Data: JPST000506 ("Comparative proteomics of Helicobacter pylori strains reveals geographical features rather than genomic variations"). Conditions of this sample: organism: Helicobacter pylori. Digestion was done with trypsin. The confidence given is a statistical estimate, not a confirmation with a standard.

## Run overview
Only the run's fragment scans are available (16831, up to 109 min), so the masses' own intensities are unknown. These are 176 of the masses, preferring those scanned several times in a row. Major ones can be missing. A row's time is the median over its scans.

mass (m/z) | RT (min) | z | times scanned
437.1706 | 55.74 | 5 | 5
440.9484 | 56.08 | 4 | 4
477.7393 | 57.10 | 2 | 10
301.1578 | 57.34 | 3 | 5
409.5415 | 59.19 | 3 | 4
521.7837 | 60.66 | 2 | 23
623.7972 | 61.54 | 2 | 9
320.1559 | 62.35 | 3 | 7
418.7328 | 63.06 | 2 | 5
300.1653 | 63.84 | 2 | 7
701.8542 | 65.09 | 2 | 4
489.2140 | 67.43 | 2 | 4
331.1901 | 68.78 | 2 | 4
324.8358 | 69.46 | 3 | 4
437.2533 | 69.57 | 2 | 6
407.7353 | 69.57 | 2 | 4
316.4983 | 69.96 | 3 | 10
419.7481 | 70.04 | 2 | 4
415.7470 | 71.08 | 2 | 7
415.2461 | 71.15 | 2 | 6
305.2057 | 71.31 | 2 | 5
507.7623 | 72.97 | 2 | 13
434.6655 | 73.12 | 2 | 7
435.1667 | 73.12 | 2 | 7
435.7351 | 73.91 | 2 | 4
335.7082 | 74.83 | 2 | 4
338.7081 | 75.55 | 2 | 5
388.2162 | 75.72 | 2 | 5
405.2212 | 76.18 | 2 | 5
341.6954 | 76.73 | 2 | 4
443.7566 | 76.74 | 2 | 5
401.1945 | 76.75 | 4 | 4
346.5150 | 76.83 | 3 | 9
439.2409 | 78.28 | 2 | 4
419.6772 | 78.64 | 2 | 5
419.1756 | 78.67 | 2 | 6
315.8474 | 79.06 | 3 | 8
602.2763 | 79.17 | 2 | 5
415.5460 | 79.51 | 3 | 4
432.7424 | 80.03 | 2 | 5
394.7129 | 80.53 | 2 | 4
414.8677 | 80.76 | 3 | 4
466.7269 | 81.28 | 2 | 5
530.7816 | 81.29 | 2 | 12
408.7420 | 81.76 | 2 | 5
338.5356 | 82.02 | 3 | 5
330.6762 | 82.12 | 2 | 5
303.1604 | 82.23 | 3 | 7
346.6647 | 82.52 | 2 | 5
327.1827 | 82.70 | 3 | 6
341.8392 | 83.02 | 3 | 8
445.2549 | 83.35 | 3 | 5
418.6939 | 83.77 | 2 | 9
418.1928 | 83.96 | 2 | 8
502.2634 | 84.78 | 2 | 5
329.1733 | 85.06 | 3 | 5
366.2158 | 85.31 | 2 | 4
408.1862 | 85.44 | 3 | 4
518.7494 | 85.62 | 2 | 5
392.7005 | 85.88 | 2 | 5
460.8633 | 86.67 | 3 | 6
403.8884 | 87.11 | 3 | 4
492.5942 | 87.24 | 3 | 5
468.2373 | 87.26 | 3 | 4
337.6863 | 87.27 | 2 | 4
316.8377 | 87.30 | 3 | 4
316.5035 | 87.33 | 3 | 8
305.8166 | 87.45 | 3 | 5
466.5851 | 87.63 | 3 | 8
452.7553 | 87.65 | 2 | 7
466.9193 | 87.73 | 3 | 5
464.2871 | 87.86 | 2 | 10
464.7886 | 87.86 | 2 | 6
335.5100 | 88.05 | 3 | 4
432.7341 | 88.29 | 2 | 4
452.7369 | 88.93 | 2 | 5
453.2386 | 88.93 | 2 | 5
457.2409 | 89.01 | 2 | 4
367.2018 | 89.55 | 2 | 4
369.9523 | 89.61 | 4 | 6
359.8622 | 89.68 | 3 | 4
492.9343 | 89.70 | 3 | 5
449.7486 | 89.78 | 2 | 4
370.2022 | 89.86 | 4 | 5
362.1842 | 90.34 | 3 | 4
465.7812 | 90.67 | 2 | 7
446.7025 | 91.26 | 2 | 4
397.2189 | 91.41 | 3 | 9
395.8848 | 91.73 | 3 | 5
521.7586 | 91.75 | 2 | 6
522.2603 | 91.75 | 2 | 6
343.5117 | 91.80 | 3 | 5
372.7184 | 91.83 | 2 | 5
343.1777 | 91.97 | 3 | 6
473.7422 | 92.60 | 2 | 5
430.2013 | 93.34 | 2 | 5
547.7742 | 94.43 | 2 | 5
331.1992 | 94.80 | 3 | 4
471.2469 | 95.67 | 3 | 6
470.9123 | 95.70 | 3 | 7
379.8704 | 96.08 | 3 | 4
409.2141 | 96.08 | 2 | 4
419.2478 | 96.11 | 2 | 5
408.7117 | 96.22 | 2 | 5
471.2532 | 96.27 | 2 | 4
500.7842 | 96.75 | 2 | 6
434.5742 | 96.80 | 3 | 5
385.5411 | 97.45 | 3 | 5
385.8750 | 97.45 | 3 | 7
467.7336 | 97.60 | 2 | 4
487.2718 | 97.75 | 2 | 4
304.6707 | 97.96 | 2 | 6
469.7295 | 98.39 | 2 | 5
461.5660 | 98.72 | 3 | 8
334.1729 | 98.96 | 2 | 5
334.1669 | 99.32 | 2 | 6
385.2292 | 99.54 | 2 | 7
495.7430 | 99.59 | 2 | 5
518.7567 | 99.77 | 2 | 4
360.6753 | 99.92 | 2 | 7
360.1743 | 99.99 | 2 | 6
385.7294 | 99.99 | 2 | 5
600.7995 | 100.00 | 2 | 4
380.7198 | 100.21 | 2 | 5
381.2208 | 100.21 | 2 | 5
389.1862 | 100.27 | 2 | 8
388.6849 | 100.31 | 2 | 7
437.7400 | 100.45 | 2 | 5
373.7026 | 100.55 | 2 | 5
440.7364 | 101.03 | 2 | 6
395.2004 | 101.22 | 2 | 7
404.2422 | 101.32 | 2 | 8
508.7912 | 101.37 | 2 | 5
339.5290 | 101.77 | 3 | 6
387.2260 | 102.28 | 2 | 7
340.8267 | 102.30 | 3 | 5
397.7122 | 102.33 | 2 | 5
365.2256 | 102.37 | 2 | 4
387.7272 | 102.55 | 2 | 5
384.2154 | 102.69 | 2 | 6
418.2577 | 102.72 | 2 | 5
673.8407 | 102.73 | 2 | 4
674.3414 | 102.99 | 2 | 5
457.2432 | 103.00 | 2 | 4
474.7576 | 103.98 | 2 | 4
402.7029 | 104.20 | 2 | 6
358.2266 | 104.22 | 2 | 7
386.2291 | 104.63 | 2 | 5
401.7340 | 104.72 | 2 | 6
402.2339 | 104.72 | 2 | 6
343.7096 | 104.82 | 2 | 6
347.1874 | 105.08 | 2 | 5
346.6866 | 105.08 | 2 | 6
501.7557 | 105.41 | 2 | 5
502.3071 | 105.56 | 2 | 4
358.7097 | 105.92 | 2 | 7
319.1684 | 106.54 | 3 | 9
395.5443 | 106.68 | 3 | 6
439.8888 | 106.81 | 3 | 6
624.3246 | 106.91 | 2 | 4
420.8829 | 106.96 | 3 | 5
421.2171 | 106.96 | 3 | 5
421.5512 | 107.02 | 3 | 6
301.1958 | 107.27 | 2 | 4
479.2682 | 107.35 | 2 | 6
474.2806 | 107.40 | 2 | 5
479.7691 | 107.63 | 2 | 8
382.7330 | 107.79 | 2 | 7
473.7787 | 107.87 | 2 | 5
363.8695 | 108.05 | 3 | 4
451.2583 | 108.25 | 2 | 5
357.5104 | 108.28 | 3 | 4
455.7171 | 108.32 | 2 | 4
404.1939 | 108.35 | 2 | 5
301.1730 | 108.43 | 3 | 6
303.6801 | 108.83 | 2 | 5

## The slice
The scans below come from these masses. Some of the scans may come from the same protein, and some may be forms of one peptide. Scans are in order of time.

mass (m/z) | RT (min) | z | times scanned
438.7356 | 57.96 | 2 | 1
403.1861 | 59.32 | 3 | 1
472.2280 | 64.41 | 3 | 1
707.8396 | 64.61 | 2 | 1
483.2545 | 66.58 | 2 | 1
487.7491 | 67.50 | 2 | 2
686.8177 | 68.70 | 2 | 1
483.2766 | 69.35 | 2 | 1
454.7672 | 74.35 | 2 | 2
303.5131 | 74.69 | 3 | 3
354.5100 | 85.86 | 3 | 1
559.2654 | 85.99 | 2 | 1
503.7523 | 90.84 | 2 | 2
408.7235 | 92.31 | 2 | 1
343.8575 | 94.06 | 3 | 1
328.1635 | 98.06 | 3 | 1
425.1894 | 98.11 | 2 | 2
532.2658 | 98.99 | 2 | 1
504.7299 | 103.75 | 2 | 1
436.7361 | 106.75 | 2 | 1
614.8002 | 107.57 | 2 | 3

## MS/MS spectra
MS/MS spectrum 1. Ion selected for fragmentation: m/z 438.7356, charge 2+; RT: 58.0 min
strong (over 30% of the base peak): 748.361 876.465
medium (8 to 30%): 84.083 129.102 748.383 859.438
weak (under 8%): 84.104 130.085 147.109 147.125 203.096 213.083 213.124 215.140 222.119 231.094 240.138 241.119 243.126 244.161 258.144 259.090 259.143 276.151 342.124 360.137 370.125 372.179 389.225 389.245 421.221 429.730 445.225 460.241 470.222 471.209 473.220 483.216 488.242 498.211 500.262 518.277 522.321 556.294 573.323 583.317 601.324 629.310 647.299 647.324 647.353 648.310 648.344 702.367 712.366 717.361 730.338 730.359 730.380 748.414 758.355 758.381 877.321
Peak identities:
276.151,y2
389.245,y3
518.277,y4
647.324,y5
748.383,y6
488.242,b4
601.324,b5
730.359,b6
129.102,y1-H2O
130.085,y1-NH3
258.144,y2-H2O
500.262,y4-H2O
629.310,y5-H2O
213.124,b2-NH3
470.222,b4-H2O
471.209,b4-NH3
583.317,b5-H2O
460.241,a4
573.323,a5
702.367,a6
429.730,precursor-H2O^2
876.465,precursor
372.179,int. EEI
Best match: KTEEIEK
How sure: 0.90
Alternatives: KTEELEK, probability 0.10
Source protein: Tumor necrosis factor alpha-inducing protein (AA977_02720, A0A1A9HEG3)

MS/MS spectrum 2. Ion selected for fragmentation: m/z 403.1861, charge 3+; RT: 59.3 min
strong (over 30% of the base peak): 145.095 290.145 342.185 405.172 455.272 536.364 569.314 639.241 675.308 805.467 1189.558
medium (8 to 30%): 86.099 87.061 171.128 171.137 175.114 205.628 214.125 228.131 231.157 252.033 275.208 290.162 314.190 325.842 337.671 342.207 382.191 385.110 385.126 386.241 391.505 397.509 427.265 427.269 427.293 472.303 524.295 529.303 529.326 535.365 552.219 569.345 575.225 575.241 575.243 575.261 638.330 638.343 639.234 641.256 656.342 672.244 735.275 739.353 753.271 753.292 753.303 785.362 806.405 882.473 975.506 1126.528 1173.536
Peak identities:
290.145,y2
405.172,y3
639.241,y5
753.292,y6
342.185,b3
455.272,b4
569.314,b5
656.342,b6
575.241,y5-CH4SO
735.275,y6-H2O
638.343,b6-H2O
785.362,b7-H2O
314.190,a3
397.509,precursor-NH3^3
86.099,Imm-L/I
Best match: RGQINSM[+15.9949]DDR
How sure: 0.99
Source protein: Elongation factor G (fusA, P56002)

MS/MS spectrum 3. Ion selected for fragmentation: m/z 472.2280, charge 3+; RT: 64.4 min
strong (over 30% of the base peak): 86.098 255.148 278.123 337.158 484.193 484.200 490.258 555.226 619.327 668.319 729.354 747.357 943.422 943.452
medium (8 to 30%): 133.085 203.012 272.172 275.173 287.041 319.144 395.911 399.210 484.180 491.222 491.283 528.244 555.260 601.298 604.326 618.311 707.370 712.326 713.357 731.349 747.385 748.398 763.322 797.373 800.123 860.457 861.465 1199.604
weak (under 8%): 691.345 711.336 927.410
Peak identities:
275.173,y2
490.258,y4
618.311,y5
747.357,y6
860.457,y7
337.158,b3
484.200,b4
555.226,b5
278.123,b5^2
668.319,b6
797.373,b7
601.298,y5-NH3
729.354,y6-H2O
86.098,Imm-L/I
Best match: HAQM[+15.9949]ALEQSQQK
How sure: 0.99
Source protein: Uncharacterized protein (BB451_07190, A0AB73RHY1)

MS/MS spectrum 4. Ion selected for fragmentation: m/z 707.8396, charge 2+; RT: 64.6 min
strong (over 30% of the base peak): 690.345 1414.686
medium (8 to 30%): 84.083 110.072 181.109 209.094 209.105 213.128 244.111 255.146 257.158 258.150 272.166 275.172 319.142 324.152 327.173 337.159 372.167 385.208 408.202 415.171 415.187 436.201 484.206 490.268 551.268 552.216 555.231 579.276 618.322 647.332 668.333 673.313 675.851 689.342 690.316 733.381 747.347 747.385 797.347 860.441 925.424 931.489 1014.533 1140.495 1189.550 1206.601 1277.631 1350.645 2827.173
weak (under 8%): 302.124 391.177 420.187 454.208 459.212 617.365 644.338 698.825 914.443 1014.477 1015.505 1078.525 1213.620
Same neutral mass as scan 3, in a different charge state and at about the same time. The peaks in common include scan 3's b3, b4, b5, y2, y4, y5 and y7.
Peak identities:
275.172,y2
490.268,y4
618.322,y5
860.441,y7
931.489,y8
1078.525,y9
1206.601,y10
1277.631,y11
209.105,b2
337.159,b3
484.206,b4
555.231,b5
797.347,b7
925.424,b8
1140.495,b10
258.150,y2-NH3
914.443,y8-NH3
1014.533,y9-CH4SO
1189.550,y10-NH3
1213.620,y11-CH4SO
454.208,b8-H2O^2
181.109,a2
698.825,precursor-H2O^2
1414.686,precursor
110.072,Imm-H
Best match: HAQM[+15.9949]ALEQSQQK
How sure: 0.99
Source protein: Uncharacterized protein (BB451_07190, A0AB73RHY1)

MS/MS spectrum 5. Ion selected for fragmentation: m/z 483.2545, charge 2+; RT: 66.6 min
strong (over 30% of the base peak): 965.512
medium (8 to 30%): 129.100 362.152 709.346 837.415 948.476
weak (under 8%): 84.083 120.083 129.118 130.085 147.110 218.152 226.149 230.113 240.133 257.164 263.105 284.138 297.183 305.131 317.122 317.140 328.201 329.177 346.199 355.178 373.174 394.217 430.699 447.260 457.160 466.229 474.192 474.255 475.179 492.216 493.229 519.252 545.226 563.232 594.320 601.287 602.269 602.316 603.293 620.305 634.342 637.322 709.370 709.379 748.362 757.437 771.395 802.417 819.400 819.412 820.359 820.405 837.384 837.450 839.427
Peak identities:
218.152,y2
447.260,y4
594.320,y5
709.346,y6
355.178,y6^2
837.415,y7
257.164,b2
519.252,b4
620.305,b5
748.362,b6
819.400,b7
130.085,y1-NH3
329.177,y3-NH3
240.133,b2-NH3
474.255,precursor-H2O^2
965.512,precursor
120.083,Imm-F
Best match: KQDFTQAK
How sure: 0.99
Source protein: Beta-lactamase (hcpA, A5JG55)

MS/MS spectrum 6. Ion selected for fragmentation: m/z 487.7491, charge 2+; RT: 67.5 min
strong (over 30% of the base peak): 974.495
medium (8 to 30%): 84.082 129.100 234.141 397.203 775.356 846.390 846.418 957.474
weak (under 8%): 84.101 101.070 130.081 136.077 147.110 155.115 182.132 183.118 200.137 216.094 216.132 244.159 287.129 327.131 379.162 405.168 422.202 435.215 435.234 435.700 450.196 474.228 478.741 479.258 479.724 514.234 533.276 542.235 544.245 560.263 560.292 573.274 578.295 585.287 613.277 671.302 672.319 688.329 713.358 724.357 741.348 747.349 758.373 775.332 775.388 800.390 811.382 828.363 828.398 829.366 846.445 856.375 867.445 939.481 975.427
Peak identities:
147.110,y1
234.141,y2
397.203,y3
560.263,y4
688.329,y5
775.356,y6
846.390,y7
200.137,b2
578.295,b5
741.348,b6
828.398,b7
129.100,y1-H2O
216.132,y2-H2O
671.302,y5-NH3
829.366,y7-NH3
182.132,b2-H2O
713.358,a6
800.390,a7
478.741,precursor-H2O^2
287.129,int. ASQ
450.196,int. ASQY
101.070,Imm-Q
136.077,Imm-Y
Best match: KASQYYSK
How sure: 0.99
Source protein: Beta-lactamase (hcpA, A5JG55)

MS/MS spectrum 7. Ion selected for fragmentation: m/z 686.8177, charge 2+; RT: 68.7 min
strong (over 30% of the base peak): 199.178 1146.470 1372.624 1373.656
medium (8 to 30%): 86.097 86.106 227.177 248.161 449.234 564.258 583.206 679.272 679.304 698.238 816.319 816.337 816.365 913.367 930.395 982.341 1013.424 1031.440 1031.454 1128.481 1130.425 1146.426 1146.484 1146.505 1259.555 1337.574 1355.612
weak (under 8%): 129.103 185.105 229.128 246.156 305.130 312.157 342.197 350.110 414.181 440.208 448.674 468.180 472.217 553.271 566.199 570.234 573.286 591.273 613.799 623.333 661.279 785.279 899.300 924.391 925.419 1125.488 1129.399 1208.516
Peak identities:
248.161,y2
449.234,y4
564.258,y5
816.337,y7
930.395,y8
1031.440,y9
1146.470,y10
1259.555,y11
227.177,b2
342.197,b3
924.391,b8
1125.488,b10
129.103,y1-H2O
661.279,y6-H2O
913.367,y8-NH3
1013.424,y9-H2O
1208.516,b11-H2O
199.178,a2
86.097,Imm-L/I
Best match: IIDTNHDDSNTK
How sure: 0.99
Source protein: 6-phosphogluconolactonase (pgl, A0A2T6VCV1)

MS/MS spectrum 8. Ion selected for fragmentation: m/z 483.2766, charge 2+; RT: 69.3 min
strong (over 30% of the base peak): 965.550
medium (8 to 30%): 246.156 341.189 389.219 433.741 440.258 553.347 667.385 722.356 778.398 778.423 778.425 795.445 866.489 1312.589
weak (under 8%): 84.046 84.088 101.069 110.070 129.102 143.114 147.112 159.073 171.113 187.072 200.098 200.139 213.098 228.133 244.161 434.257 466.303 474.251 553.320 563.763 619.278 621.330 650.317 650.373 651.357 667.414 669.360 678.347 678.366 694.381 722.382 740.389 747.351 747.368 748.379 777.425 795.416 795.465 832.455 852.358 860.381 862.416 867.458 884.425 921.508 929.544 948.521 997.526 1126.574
Peak identities:
147.112,y1
341.189,y2
440.258,y3
553.347,y4
667.385,y5
795.445,y6
866.489,y7
433.741,y7^2
171.113,b2
129.102,y1-H2O
650.373,y5-NH3
778.423,y6-NH3
965.550,precursor
101.069,Imm-Q
110.070,Imm-H
Best match: VAQNIVH[+57.0215]K
How sure: 0.90
Source protein: Tumor necrosis factor alpha-inducing protein (AA977_02720, A0A1A9HEG3)

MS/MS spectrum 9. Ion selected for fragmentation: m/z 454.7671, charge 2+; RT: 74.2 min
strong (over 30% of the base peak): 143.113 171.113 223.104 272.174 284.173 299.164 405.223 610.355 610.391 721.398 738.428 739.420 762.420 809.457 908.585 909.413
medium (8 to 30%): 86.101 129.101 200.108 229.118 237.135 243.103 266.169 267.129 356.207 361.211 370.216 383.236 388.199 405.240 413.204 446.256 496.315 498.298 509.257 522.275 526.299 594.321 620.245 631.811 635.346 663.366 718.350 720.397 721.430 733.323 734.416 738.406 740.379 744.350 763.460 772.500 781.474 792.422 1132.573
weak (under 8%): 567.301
Compared with scan 8, this peptide measures about 57.02 Da lighter. Shared peaks include scan 8's b2. Shifted by that mass: that scan's y2 to 284.173, y3 to 383.236, y5 to 610.355, y6 to 738.428, y7 to 809.457.
Peak identities:
284.173,y2
383.236,y3
496.315,y4
610.355,y5
738.428,y6
809.457,y7
405.240,y7^2
171.113,b2
526.299,b5
762.420,b7
129.101,y1-H2O
721.398,y6-NH3
792.422,y7-NH3
498.298,a5
446.256,precursor-NH3^2
Best match: VAQNIVHK
How sure: 0.99
Source protein: Tumor necrosis factor alpha-inducing protein (AA977_02720, A0A1A9HEG3)

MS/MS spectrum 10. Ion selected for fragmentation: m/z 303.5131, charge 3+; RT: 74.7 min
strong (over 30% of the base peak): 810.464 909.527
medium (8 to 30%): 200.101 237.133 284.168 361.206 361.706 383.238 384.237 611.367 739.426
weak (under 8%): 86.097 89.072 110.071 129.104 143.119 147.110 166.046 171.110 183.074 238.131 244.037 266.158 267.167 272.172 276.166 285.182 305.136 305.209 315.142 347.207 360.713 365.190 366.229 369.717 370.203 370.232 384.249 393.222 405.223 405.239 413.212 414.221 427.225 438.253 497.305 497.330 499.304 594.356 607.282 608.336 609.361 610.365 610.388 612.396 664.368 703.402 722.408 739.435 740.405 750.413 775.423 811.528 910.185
The same neutral mass as scan 9, in a different charge state and at about the same time. Recurring here: scan 9's b2, y2, y3, y5 and y7^2.
Peak identities:
284.168,y2
383.238,y3
610.365,y5
369.717,y6^2
405.239,y7^2
171.110,b2
413.212,b4
266.158,y2-H2O
361.206,y6-NH3^2
608.336,b6-NH3
143.119,a2
86.097,Imm-L/I
110.071,Imm-H
Best match: VAQNIVHK
How sure: 0.99
Source protein: Tumor necrosis factor alpha-inducing protein (AA977_02720, A0A1A9HEG3)

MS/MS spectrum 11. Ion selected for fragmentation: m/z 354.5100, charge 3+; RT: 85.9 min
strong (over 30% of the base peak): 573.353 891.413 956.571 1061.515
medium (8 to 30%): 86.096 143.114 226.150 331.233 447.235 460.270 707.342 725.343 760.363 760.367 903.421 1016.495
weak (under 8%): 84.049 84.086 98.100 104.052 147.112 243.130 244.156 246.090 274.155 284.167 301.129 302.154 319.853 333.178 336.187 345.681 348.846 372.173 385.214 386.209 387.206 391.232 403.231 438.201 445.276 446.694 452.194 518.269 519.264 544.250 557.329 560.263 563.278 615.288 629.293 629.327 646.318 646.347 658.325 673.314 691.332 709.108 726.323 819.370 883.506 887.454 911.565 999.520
Peak identities:
147.112,y1
284.167,y2
447.235,y3
518.269,y4
646.318,y5
760.367,y6
891.413,y7
302.154,b2
544.250,b4
615.288,b5
629.293,y5-NH3
372.173,y6-NH3^2
274.155,a2
1061.515,precursor
86.096,Imm-L/I
104.052,Imm-M
Best match: [+57.0215]-IMNQAYHK
How sure: 0.85
Source protein: Neuraminyllactose-binding hemagglutinin (F7218_05985, A0A7K1P149)

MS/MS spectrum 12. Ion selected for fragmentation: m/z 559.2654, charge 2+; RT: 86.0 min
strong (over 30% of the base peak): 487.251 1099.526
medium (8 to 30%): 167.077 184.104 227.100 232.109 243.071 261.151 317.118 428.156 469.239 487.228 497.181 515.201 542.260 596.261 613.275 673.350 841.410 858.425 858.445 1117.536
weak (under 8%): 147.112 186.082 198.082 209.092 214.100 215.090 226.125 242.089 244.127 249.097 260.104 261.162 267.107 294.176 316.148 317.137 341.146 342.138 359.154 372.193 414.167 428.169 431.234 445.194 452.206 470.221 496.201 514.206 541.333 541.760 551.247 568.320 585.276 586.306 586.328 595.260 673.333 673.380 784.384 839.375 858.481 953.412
Peak identities:
147.112,y1
261.151,y2
487.251,y4
586.328,y5
673.350,y6
858.425,y8
260.104,b2
445.194,b4
244.127,y2-NH3
372.193,y3-H2O
469.239,y4-H2O
470.221,y4-NH3
568.320,y5-H2O
784.384,y7-NH3
841.410,y8-NH3
428.156,b4-NH3
514.206,b5-H2O
515.201,b5-NH3
613.275,b6-H2O
839.375,b8-H2O
953.412,b9-H2O
232.109,a2
209.092,int. PE-H2O
227.100,int. PE
341.146,int. PEN
Best match: QMGQSVPENK
How sure: 0.99
Source protein: a variant or close relative of Chaperone protein HtpG (htpG, P56116)

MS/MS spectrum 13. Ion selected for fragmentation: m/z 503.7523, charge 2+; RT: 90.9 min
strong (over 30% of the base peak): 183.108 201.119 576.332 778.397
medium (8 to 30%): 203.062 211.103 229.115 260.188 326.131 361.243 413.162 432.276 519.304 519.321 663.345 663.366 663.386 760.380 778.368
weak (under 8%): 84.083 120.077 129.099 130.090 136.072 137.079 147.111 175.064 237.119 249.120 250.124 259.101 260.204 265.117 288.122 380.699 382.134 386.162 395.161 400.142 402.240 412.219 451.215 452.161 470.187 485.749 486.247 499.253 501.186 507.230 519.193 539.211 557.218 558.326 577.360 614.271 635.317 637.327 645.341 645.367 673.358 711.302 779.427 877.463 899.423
Peak identities:
147.111,y1
361.243,y3
432.276,y4
519.321,y5
576.332,y6
663.366,y7
778.397,y8
877.463,y9
229.115,b2
558.326,y6-H2O
645.367,y7-H2O
760.380,y8-H2O
380.699,y8-H2O^2
326.131,b3-H2O
413.162,b4-H2O
470.187,b5-H2O
557.218,b6-H2O
Best match: EVDSGSATLK
How sure: 0.99
Source protein: Tryptophan synthase beta chain (trpB, P56142) (or a close relative)

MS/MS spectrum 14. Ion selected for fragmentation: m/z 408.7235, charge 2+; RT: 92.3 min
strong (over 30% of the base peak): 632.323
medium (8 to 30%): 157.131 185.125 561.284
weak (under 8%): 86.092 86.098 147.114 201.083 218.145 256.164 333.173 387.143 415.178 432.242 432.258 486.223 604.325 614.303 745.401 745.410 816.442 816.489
Peak identities:
147.114,y1
218.145,y2
333.173,y3
432.242,y4
561.284,y5
632.323,y6
745.410,y7
185.125,b2
256.164,b3
614.303,y6-H2O
157.131,a2
816.442,precursor
415.178,int. AEVD
86.098,Imm-L/I
Best match: AIAEVDAK
How sure: 0.99
Source protein: Penta-phosphate guanosine-3'-pyrophosphohydrolase (B0X56_00985, A0ABD6QYV1)

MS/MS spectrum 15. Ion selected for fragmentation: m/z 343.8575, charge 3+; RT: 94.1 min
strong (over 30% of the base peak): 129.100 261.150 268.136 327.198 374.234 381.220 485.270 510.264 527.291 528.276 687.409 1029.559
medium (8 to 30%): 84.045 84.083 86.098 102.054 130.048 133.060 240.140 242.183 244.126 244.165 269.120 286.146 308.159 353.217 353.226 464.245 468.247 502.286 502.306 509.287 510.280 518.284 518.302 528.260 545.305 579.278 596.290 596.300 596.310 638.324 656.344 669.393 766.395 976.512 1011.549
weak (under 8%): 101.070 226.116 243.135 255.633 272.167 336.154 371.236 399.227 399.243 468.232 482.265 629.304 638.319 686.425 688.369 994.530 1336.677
Peak identities:
133.060,y1
374.234,y3
502.306,y4
286.146,b2
399.243,b3
528.276,b4
656.344,b5
244.126,y2-NH3
485.270,y4-NH3
243.135,y4-NH3^2
268.136,b2-H2O
269.120,b2-NH3
381.220,b3-H2O
510.264,b4-H2O
255.633,b4-H2O^2
638.324,b5-H2O
102.054,a1
371.236,a3
1029.559,precursor
527.291,int. RLEQ
84.045,Imm-E-H2O
86.098,Imm-L/I
101.070,Imm-Q
Best match: ERLEQLKN
How sure: 0.95
Source protein: Flagellar motor switch protein FliN (BB432_02670, A0AAX0RJ65)

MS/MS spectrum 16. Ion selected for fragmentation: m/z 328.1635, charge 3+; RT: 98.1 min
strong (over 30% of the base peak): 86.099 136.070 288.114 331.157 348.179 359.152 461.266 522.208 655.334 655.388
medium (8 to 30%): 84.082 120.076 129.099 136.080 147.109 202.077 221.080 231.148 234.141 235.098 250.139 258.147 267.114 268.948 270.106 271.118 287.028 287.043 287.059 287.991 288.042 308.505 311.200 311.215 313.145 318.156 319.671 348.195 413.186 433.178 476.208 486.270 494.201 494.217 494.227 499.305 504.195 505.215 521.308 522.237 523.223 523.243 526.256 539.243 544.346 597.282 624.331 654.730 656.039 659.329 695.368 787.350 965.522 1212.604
Peak identities:
147.109,y1
234.141,y2
348.179,y3
461.266,y4
624.331,y5
695.368,y6
348.195,y6^2
288.114,b3
359.152,b4
522.208,b5
331.157,y3-NH3
270.106,b3-H2O
504.195,b5-H2O
494.217,a5
86.099,Imm-L/I
Best match: ATDAYINSK
How sure: 0.95
Source protein: Penta-phosphate guanosine-3'-pyrophosphohydrolase (B0X56_00985, A0ABD6QYV1)

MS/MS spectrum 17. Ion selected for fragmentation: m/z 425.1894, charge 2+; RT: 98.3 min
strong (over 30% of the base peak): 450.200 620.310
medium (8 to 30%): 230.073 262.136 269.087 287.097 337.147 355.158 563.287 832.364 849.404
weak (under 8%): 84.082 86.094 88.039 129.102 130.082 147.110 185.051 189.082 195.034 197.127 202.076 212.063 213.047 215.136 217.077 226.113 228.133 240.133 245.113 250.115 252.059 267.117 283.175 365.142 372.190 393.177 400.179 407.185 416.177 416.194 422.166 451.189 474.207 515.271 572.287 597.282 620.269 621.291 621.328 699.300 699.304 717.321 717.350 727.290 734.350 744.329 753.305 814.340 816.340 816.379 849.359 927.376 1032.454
Peak identities:
147.110,y1
262.136,y2
393.177,y3
450.200,y4
563.287,y5
620.310,y6
734.350,y7
230.073,b2
287.097,b3
400.179,b4
129.102,y1-H2O
245.113,y2-NH3
717.321,y7-NH3
212.063,b2-H2O
213.047,b2-NH3
269.087,b3-H2O
88.039,a1
416.194,precursor-H2O^2
228.133,int. GIG
86.094,Imm-L/I
Best match: DNGIGMDK
How sure: 0.99
Source protein: Chaperone protein HtpG (htpG, P56116)

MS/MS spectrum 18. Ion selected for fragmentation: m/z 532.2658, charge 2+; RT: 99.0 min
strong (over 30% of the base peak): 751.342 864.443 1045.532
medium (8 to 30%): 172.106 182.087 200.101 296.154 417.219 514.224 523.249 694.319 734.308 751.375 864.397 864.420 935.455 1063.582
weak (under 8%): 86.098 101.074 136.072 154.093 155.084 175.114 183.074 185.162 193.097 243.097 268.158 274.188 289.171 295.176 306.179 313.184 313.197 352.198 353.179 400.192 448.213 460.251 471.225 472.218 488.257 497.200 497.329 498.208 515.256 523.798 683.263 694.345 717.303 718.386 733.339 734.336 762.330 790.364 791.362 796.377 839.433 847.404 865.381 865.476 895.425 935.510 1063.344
Peak identities:
175.114,y1
417.219,y3
694.319,y5
751.342,y6
864.420,y7
935.455,y8
200.101,b2
313.184,b3
400.192,y3-NH3
734.308,y6-NH3
847.404,y7-NH3
182.087,b2-H2O
183.074,b2-NH3
295.176,b3-H2O
296.154,b3-NH3
352.198,b4-H2O
353.179,b4-NH3
515.256,b5-H2O
172.106,a2
448.213,int. IGYN
136.072,Imm-Y
Best match: QAIGYNQNR
How sure: 0.99
Source protein: Flagellar M-ring protein (BB413_03765, A0A2A6XDU5)

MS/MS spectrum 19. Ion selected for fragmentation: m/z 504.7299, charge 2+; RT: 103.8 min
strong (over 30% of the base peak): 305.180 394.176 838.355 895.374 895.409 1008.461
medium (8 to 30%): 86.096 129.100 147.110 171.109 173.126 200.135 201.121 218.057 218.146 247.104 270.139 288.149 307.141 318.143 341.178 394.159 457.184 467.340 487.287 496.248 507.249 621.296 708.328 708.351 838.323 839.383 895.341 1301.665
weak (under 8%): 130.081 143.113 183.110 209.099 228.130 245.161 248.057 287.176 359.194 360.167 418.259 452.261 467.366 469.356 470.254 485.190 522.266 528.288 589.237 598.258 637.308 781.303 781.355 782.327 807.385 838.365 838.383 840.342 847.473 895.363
Peak identities:
147.110,y1
307.141,y2
394.176,y3
507.249,y4
621.296,y5
838.355,y7
895.374,y8
171.109,b2
228.130,b3
129.100,y1-H2O
485.190,b5-NH3
598.258,b6-NH3
200.135,a3
1008.461,precursor
86.096,Imm-L/I
Best match: LGGC[+57.0215]NLSC[+57.0215]K
How sure: 0.99
Source protein: 7-carboxy-7-deazaguanine synthase (queE, O25588)

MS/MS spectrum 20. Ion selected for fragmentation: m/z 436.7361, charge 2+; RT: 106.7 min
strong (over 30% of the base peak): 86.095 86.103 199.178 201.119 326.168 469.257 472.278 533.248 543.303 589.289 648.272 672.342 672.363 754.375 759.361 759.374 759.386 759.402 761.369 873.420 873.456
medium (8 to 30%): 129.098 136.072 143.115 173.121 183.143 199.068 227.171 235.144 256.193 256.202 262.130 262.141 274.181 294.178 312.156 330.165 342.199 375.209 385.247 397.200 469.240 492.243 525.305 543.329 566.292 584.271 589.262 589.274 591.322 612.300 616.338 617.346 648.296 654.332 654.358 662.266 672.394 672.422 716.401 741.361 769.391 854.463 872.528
Peak identities:
262.141,y2
472.278,y4
672.363,y6
759.386,y7
201.119,b2
330.165,b3
525.305,y5-H2O
654.358,y6-H2O
312.156,b3-H2O
326.168,int. PID
86.095,Imm-L/I
Best match: LSEAPIDK
How sure: 0.95
Source protein: Bifunctional aminodeoxychorismate synthase component I/aminotransferase (B0X56_02210, A0ABD6QY97)

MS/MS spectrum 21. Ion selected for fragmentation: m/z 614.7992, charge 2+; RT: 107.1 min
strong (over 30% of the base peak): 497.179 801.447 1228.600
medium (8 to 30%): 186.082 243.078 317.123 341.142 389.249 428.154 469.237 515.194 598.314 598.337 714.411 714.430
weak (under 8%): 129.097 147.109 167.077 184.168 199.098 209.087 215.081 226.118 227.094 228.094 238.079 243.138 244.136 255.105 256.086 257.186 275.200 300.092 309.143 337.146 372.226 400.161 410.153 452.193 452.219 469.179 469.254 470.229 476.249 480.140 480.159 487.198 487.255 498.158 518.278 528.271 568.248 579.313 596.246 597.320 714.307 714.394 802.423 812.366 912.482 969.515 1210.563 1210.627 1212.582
Peak identities:
147.109,y1
389.249,y3
714.411,y6
801.447,y7
243.078,b2
428.154,b4
515.194,b5
372.226,y3-NH3
597.320,y5-H2O
598.314,y5-NH3
912.482,y8-NH3
969.515,y9-NH3
410.153,b4-H2O
497.179,b5-H2O
498.158,b5-NH3
596.246,b6-H2O
215.081,a2
400.161,a4
487.198,a5
1228.600,precursor
341.142,int. PEN
469.237,int. PENK
Best match: [-17.0265]-QMGQSVPENKK
How sure: 0.90
Source protein: a variant or close relative of Chaperone protein HtpG (htpG, P56116)

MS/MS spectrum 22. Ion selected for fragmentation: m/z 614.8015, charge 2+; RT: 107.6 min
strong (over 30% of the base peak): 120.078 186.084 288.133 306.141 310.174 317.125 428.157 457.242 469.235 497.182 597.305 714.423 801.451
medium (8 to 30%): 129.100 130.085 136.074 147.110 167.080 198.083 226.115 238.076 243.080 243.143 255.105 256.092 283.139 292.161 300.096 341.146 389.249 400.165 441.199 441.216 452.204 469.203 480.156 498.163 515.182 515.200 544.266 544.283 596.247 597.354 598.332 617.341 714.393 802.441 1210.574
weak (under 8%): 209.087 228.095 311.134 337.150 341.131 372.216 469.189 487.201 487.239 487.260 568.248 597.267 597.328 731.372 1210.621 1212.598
The same precursor as scan 21. The peaks in common include that scan's b2, b4, b5, y1, y3, y6 and y7.
Peak identities:
147.110,y1
389.249,y3
714.423,y6
801.451,y7
243.080,b2
300.096,b3
428.157,b4
515.200,b5
129.100,y1-H2O
130.085,y1-NH3
597.328,y5-H2O
497.182,b5-H2O
498.163,b5-NH3
596.247,b6-H2O
400.165,a4
317.125,int. MGQ
341.146,int. PEN
Best match: [-17.0265]-QMGQSVPENKK
How sure: 0.99
Source protein: a variant or close relative of Chaperone protein HtpG (htpG, P56116)

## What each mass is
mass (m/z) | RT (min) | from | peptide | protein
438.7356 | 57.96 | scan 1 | KTEEIEK | Tumor necrosis factor alpha-inducing protein (A0A1A9HEG3)
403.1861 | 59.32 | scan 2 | RGQINSM[+15.9949]DDR | fusA
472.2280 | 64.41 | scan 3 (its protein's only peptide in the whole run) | HAQM[+15.9949]ALEQSQQK | Uncharacterized protein (A0AB73RHY1) (rests on one peptide)
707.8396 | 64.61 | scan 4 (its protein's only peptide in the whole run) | HAQM[+15.9949]ALEQSQQK | Uncharacterized protein (A0AB73RHY1) (rests on one peptide)
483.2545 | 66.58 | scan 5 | KQDFTQAK | hcpA
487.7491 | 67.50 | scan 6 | KASQYYSK | hcpA
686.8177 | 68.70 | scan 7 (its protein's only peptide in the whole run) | IIDTNHDDSNTK | pgl (rests on one peptide)
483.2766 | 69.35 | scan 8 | VAQNIVH[+57.0215]K | Tumor necrosis factor alpha-inducing protein (A0A1A9HEG3)
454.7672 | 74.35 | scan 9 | VAQNIVHK | Tumor necrosis factor alpha-inducing protein (A0A1A9HEG3)
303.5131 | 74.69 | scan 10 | VAQNIVHK | Tumor necrosis factor alpha-inducing protein (A0A1A9HEG3)
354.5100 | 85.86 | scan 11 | [+57.0215]-IMNQAYHK | Neuraminyllactose-binding hemagglutinin (A0A7K1P149)
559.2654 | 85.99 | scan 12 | QMGQSVPENK | a variant or close relative of htpG
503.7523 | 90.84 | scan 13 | EVDSGSATLK | trpB (or a close relative)
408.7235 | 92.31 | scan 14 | AIAEVDAK | Penta-phosphate guanosine-3'-pyrophosphohydrolase (A0ABD6QYV1)
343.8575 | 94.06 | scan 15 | ERLEQLKN | Flagellar motor switch protein FliN (A0AAX0RJ65)
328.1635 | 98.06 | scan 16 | ATDAYINSK | Penta-phosphate guanosine-3'-pyrophosphohydrolase (A0ABD6QYV1)
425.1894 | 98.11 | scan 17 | DNGIGMDK | htpG
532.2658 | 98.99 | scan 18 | QAIGYNQNR | Flagellar M-ring protein (A0A2A6XDU5)
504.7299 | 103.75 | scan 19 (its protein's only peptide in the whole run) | LGGC[+57.0215]NLSC[+57.0215]K | queE (rests on one peptide)
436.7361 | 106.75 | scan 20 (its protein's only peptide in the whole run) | LSEAPIDK | Bifunctional aminodeoxychorismate synthase component I/aminotransferase (A0ABD6QY97) (rests on one peptide)
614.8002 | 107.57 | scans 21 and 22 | [-17.0265]-QMGQSVPENKK | a variant or close relative of htpG

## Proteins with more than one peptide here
- Scans 1, 8, 9 and 10: 2 peptides of Tumor necrosis factor alpha-inducing protein (AA977_02720, A0A1A9HEG3). These scans cover residues 66-72 and 82-89 of its 192 residues.
- Scans 5 and 6: 2 peptides of Beta-lactamase (hcpA, A5JG55). These scans cover residues 42-49 and 119-126 of its 250 residues.
- Scans 12, 17, 21 and 22: 3 peptides of Chaperone protein HtpG (htpG, P56116) or of its close relatives.
- Scans 14 and 16: 2 peptides of Penta-phosphate guanosine-3'-pyrophosphohydrolase (B0X56_00985, A0ABD6QYV1). These scans cover residues 451-459 and 671-678 of its 776 residues.